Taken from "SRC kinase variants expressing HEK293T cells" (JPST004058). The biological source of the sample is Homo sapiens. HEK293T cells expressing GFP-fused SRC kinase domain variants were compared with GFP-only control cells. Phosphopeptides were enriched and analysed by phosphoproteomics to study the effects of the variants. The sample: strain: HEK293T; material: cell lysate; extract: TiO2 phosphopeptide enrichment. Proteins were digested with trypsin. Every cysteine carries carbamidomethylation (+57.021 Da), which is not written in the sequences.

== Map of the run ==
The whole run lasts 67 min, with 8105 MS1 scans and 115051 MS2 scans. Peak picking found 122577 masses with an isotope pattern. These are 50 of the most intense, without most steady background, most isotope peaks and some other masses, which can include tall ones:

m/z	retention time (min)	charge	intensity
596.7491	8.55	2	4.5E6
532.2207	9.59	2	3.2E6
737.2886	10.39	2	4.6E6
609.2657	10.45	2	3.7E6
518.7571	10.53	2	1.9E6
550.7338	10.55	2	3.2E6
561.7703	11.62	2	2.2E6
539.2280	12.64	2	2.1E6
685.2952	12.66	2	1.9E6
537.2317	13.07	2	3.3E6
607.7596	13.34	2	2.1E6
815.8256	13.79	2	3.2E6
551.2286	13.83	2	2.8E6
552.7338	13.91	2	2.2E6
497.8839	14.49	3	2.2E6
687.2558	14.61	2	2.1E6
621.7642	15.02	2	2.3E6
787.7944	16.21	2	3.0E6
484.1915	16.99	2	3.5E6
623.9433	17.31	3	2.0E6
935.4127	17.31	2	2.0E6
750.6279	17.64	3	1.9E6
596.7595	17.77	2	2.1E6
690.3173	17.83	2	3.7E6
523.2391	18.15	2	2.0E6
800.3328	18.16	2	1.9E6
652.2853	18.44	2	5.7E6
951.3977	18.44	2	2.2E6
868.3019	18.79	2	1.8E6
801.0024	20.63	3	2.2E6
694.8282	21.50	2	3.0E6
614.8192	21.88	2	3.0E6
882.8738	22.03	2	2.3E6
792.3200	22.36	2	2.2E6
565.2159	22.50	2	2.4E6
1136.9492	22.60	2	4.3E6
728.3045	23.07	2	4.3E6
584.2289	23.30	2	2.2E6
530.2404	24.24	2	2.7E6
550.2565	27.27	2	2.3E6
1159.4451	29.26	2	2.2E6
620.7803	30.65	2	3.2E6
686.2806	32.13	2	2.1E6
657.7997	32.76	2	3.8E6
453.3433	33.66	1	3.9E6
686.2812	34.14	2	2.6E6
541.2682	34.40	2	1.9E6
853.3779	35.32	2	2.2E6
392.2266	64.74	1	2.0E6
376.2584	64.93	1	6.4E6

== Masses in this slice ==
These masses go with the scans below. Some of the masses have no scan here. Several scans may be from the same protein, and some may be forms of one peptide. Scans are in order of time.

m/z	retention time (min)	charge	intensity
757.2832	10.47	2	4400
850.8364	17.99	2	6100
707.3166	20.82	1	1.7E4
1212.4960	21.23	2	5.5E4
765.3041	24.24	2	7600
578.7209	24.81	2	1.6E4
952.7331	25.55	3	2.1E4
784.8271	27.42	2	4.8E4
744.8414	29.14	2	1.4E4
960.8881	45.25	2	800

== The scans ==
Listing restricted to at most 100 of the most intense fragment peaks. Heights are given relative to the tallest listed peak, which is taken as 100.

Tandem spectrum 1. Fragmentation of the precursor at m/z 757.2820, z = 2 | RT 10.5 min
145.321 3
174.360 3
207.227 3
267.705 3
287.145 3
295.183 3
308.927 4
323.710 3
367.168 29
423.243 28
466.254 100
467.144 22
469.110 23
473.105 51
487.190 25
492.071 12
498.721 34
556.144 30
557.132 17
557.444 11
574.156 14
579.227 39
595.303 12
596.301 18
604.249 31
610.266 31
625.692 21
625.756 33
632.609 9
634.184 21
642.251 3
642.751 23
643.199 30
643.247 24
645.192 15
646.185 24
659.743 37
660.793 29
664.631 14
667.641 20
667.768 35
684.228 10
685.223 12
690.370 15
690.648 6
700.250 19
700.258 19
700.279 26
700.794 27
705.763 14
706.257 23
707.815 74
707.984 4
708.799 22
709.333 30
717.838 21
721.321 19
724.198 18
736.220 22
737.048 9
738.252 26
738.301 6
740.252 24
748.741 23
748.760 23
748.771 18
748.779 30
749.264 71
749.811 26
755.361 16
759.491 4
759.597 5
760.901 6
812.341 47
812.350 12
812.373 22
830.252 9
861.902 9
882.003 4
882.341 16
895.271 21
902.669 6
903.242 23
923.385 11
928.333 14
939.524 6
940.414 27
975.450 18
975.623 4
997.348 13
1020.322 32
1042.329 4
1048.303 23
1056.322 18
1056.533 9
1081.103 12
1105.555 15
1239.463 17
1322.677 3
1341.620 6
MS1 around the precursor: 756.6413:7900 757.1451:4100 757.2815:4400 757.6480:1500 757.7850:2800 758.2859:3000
Call: NDY(ph)TQGCEPGHR
Estimated confidence: 99%
Runners-up: none
Peak assignments: y4 at 466.254, b3 at 473.105, a8 at 1020.322, b4-H2O at 556.144, y8 at 940.414, y10²⁺+i at 643.247, y10²⁺ at 642.751, b8 at 1048.303, y11²⁺ at 700.258, precursor-NH3²⁺ at 748.771, b4-NH3 at 557.132, b4 at 574.156, y5 at 595.303, y7 at 812.350, y8-NH3 at 923.385, y6-NH3 at 738.301

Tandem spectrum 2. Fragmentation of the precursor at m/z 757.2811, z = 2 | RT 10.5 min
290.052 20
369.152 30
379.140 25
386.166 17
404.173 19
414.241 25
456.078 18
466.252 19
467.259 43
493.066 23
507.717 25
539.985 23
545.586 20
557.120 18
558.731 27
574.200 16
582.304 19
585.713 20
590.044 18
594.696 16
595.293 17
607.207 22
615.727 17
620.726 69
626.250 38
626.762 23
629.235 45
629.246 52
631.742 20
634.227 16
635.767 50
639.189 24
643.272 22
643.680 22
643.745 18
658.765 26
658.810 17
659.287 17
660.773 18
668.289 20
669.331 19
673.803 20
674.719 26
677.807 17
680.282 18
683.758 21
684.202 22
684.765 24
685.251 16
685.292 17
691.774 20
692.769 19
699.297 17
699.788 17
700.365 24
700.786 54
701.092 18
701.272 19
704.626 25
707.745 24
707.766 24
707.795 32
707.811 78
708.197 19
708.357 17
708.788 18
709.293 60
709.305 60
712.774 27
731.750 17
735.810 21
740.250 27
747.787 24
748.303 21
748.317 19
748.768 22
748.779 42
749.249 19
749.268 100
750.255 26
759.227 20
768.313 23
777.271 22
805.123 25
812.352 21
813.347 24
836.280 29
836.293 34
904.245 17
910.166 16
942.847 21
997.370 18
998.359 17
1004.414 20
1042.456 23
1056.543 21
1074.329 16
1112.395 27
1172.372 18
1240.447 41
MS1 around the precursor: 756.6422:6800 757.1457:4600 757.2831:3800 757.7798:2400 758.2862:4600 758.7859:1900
The same precursor as scan 1 and at about the same time. Recurring here: scan 1's y4, y5 and y7.
Call: NDY(ph)TQGCEPGHR
Estimated confidence: 80%
Runners-up: NDYT(ph)QGCEPGHR, 5%
Peak assignments (best match): b5-H2O at 684.202, precursor-NH3²⁺ at 748.768, y7 at 812.352, b6 at 759.227, y4 at 466.252, b3-NH3 at 456.078, b4-NH3 at 557.120, y5 at 595.293, y10-NH3²⁺ at 634.227

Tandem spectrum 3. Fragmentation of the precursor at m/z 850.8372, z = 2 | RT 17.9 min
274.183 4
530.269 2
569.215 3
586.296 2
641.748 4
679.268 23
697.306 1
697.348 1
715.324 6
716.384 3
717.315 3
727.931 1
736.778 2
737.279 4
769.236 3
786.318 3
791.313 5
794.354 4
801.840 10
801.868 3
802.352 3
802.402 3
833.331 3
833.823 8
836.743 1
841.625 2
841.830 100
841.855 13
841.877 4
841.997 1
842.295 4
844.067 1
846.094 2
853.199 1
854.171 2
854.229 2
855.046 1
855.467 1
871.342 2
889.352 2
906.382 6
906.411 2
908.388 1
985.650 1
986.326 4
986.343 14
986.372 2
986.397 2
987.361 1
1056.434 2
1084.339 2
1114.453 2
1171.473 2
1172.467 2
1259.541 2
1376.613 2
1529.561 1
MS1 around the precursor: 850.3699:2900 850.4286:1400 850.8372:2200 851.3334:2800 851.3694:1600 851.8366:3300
Call: EVDGEGKPY(ph)Y(ph)EVR
Estimated confidence: 99%
Runners-up: none
Peak assignments: precursor-H2O²⁺ at 841.830, y10²⁺ at 679.268, y6 at 986.343, precursor-H3PO4²⁺ at 801.840, b7 at 715.324, y9-H2O²⁺ at 641.748, y2 at 274.183, b8-H2O at 794.354, y12²⁺ at 786.318, b6-H2O at 569.215, y7 at 1114.453, y8+i at 1172.467, y11²⁺ at 736.778, y8 at 1171.473, b7-H2O at 697.306

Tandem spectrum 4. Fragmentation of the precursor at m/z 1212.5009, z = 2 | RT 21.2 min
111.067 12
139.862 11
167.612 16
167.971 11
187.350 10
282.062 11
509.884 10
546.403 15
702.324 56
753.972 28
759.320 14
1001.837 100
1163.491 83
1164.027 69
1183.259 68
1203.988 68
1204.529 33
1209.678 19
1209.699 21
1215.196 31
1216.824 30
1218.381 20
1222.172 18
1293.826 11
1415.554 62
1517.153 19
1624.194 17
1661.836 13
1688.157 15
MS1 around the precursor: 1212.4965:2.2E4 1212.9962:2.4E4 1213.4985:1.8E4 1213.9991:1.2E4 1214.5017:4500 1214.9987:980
Call: NDY(ph)TQGCEPGHRQRDHESR as its M+2 isotope
Estimated confidence: 35%
Runners-up: NDYTQGCEPGHRQRDHES(ph)R as its M+2 isotope, 15%; NDYT(ph)QGCEPGHRQRDHESR as its M+2 isotope, 5%; something unlisted, 45%
Peak assignments (best match): no ion series assigned

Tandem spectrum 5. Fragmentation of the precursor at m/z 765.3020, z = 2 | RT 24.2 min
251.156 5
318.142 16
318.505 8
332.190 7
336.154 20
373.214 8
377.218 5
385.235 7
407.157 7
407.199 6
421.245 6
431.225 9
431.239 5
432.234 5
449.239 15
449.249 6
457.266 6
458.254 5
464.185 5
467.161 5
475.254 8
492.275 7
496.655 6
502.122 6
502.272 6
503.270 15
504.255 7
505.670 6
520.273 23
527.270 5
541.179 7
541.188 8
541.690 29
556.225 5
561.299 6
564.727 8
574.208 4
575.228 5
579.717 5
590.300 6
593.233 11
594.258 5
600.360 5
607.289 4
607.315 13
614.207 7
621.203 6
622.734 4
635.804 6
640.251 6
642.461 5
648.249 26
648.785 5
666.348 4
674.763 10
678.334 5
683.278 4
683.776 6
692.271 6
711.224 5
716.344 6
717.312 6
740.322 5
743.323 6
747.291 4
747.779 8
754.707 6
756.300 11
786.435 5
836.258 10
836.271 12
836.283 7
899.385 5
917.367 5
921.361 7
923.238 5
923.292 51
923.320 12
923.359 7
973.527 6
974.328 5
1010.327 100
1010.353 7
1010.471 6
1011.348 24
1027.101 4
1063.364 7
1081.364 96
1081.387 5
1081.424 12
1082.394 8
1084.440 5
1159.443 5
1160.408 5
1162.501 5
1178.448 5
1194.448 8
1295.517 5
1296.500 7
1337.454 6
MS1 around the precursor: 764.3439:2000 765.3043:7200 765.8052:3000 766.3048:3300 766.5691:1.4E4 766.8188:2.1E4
Call: FSTIASSY(ph)EECR
Estimated confidence: 99%
Runners-up: none
Peak assignments: y7 at 1010.327, y8 at 1081.364, y6 at 923.292, y10²⁺ at 648.249, b5 at 520.273, b3 at 336.154, b3-H2O at 318.142, b4 at 449.239, b6 at 607.315, y5 at 836.271, precursor-H2O²⁺ at 756.300, y4 at 593.233, b4-H2O at 431.225, y8²⁺ at 541.188, y9 at 1194.448, y8-H2O at 1063.364, y7-H2O²⁺ at 496.655, internal Y(ph)EE at 502.122, b5-H2O at 502.272, b11-H2O at 1337.454, a4 at 421.245, y7²⁺ at 505.670, y3 at 464.185, y4-H2O at 575.228, y10 at 1295.517

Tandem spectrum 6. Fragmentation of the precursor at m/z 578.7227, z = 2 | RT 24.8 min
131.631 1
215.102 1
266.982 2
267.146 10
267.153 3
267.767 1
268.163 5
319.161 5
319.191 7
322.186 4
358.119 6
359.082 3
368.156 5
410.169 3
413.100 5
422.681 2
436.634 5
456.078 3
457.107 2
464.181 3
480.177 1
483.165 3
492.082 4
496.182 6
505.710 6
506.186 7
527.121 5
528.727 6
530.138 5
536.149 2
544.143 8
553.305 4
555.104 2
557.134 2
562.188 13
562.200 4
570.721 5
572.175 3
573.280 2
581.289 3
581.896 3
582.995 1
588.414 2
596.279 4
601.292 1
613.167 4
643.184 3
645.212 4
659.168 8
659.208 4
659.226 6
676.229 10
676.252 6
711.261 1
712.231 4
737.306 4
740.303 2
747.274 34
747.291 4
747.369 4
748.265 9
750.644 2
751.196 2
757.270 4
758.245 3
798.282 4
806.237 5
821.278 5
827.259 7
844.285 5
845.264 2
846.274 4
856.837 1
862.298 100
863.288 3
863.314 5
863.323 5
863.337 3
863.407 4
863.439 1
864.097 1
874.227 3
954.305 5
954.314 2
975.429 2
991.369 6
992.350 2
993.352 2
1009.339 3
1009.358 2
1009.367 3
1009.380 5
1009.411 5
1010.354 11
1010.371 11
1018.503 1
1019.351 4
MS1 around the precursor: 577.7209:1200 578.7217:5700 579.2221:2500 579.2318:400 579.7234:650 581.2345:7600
Call: FFDANY(ph)DGK
Estimated confidence: 99%
Runners-up: none
Peak assignments: y7 at 862.298, y6 at 747.274, y4 at 562.188, a2 at 267.146, y5 at 676.229, internal DANY(ph) at 544.143, y8-H2O²⁺ at 496.182, y8-H2O at 991.369, y3 at 319.161, y7-H2O at 844.285, y5-NH3 at 659.208, y8 at 1009.367, b3 at 410.169, y7-NH3 at 845.264, y8-NH3+i at 993.352, y8-NH3 at 992.350

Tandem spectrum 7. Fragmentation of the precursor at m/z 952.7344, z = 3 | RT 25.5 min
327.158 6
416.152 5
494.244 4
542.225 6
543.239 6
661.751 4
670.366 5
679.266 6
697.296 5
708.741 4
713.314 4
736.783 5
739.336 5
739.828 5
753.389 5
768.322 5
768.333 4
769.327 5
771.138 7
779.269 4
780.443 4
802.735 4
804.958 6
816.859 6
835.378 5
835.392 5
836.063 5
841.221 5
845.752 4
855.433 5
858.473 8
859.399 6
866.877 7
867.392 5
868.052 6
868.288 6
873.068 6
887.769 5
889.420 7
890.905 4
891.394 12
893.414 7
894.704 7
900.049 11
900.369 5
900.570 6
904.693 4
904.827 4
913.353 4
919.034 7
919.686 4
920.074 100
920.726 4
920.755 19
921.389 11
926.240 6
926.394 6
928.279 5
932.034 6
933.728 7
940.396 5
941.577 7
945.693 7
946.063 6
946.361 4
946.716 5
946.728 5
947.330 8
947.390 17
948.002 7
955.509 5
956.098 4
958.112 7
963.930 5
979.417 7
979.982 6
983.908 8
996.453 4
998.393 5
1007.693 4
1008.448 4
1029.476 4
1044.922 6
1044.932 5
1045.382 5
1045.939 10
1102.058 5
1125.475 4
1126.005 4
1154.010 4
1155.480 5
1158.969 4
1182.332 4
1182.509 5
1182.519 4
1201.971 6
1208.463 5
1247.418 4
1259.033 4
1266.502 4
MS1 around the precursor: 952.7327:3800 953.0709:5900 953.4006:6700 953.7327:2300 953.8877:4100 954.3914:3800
Call: no reliable match

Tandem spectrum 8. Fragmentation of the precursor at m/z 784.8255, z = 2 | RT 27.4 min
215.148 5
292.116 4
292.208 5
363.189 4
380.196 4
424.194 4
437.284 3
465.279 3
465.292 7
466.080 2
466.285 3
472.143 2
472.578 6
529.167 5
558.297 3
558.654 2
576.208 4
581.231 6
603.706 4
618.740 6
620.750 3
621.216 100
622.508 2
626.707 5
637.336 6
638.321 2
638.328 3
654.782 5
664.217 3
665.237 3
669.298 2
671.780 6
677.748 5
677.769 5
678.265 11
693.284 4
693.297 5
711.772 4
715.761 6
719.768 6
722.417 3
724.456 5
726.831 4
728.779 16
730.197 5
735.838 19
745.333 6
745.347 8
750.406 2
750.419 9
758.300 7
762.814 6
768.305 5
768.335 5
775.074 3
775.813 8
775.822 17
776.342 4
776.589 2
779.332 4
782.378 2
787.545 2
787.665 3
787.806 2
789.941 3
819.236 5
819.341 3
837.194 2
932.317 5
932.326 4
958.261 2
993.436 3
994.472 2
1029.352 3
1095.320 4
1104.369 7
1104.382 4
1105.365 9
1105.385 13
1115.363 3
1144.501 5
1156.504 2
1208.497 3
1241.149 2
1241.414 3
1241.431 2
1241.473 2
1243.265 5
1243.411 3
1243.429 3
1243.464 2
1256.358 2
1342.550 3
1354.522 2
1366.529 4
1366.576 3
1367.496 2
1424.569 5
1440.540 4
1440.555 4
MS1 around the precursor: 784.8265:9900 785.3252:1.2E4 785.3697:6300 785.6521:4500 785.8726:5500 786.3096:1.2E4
Call: LTIHGDLY(ph)Y(ph)EGK
Estimated confidence: 99%
Runners-up: none
Peak assignments: y9²⁺ at 621.216, precursor-H3PO4²⁺ at 735.838, precursor-H2O²⁺ at 775.822, b7 at 750.419, y8+i at 1105.365, y8 at 1104.369, b6 at 637.336, b9²⁺ at 618.740, y11-NH3²⁺ at 719.768, y5 at 819.236, internal GDLY(ph) at 529.167, y10²⁺ at 677.769, y6 at 932.317, y4 at 576.208, b11²⁺ at 711.772, y7-H2O at 1029.352, b8 at 993.436, b4 at 465.279, a7 at 722.417, a4 at 437.284, y10 at 1354.522, y9 at 1241.431

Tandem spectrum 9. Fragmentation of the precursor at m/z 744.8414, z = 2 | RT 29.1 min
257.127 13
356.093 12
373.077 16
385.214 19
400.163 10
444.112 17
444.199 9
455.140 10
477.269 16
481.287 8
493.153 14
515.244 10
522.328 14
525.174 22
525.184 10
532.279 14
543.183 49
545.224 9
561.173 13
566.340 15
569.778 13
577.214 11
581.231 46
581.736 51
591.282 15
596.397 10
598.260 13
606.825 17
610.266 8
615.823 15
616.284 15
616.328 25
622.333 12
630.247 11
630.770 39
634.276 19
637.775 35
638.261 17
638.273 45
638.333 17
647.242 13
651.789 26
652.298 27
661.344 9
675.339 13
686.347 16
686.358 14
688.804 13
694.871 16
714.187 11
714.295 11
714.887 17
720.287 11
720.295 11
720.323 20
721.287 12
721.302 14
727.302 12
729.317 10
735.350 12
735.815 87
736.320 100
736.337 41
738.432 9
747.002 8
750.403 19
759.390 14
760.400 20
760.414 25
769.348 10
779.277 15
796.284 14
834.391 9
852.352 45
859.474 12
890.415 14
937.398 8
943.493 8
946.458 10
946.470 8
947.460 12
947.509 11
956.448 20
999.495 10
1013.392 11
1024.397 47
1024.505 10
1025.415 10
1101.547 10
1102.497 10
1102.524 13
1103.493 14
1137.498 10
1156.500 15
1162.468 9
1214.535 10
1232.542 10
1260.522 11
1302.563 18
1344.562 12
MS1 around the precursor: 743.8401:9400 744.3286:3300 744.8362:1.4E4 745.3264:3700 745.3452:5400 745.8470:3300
Compared with scan 8, the neutral mass is about 79.97 Da lighter. Recurring here: scan 8's b7. Moved by the same mass, divided by the ion's charge: that scan's y6 to 852.352, y8 to 1024.397, y9²⁺ to 581.231, y10²⁺ to 637.775.
Call: LTIHGDLYY(ph)EGK
Estimated confidence: 65%
Runners-up: LTIHGDLY(ph)YEGK, 35%
Peak assignments (best match): precursor-NH3²⁺ at 736.320, y9²⁺+i at 581.736, y8 at 1024.397, y9²⁺ at 581.231, y10²⁺+i at 638.273, y6 at 852.352, y10²⁺ at 637.775, b7 at 750.403, b10-H2O²⁺ at 634.276, b9 at 1156.500

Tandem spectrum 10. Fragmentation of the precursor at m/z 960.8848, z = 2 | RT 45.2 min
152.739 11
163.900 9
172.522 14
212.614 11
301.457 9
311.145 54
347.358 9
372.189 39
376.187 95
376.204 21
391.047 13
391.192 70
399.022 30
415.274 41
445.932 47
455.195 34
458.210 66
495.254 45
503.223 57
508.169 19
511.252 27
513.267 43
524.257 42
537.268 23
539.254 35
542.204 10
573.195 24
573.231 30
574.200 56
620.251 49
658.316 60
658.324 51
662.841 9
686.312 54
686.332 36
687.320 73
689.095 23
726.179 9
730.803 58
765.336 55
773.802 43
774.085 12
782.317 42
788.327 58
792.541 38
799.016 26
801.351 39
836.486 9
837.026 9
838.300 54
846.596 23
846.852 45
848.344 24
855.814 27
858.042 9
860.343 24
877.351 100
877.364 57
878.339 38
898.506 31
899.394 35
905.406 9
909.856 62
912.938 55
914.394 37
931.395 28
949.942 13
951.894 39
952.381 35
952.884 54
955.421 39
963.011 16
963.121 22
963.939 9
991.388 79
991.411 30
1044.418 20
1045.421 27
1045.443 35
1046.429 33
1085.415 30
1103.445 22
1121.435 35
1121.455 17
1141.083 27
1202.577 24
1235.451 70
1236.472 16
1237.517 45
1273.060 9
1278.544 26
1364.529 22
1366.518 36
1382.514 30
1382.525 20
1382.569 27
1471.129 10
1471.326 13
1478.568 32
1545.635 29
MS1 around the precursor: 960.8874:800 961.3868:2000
Call: IDFYFDENPY(ph)FENK
Estimated confidence: 90%
Runners-up: none
Peak assignments: y6 at 877.351, b3 at 376.187, y7 at 991.388, y9 at 1235.451, internal FYF at 458.210, precursor-NH3²⁺+i at 952.884, b5 at 686.312, a5 at 658.324, b6 at 801.351, precursor-H2O²⁺ at 951.894, y3-H2O at 372.189, b10-H2O at 1366.518, precursor-NH3²⁺ at 952.381, b4 at 539.254, internal DFYF at 573.231, a4 at 511.252, y4 at 537.268, y10-H2O at 1364.529, y10 at 1382.525, b8 at 1044.418

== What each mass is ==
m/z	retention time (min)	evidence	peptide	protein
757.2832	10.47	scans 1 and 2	NDY(ph)TQGCEPGHR	CLK1
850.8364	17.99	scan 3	EVDGEGKPY(ph)Y(ph)EVR	DPP3
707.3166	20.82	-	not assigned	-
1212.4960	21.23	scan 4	NDY(ph)TQGCEPGHRQRDHESR as its M+2 isotope (only a guess)	CLK1, if the peptide is right
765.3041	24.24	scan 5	FSTIASSY(ph)EECR	DPP3
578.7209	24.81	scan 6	FFDANY(ph)DGK	MAPRE1 (or a close relative)
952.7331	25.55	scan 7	not assigned	-
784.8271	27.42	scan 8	LTIHGDLY(ph)Y(ph)EGK	SF3B2
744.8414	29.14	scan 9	LTIHGDLYY(ph)EGK (site uncertain)	SF3B2
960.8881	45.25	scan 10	IDFYFDENPY(ph)FENK	SET (or a close relative)

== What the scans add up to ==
- Scans 3 and 5: 2 peptides of Dipeptidyl peptidase 3 (DPP3, Q9NY33). These scans cover residues 203-215 and 499-510 of its 737 residues.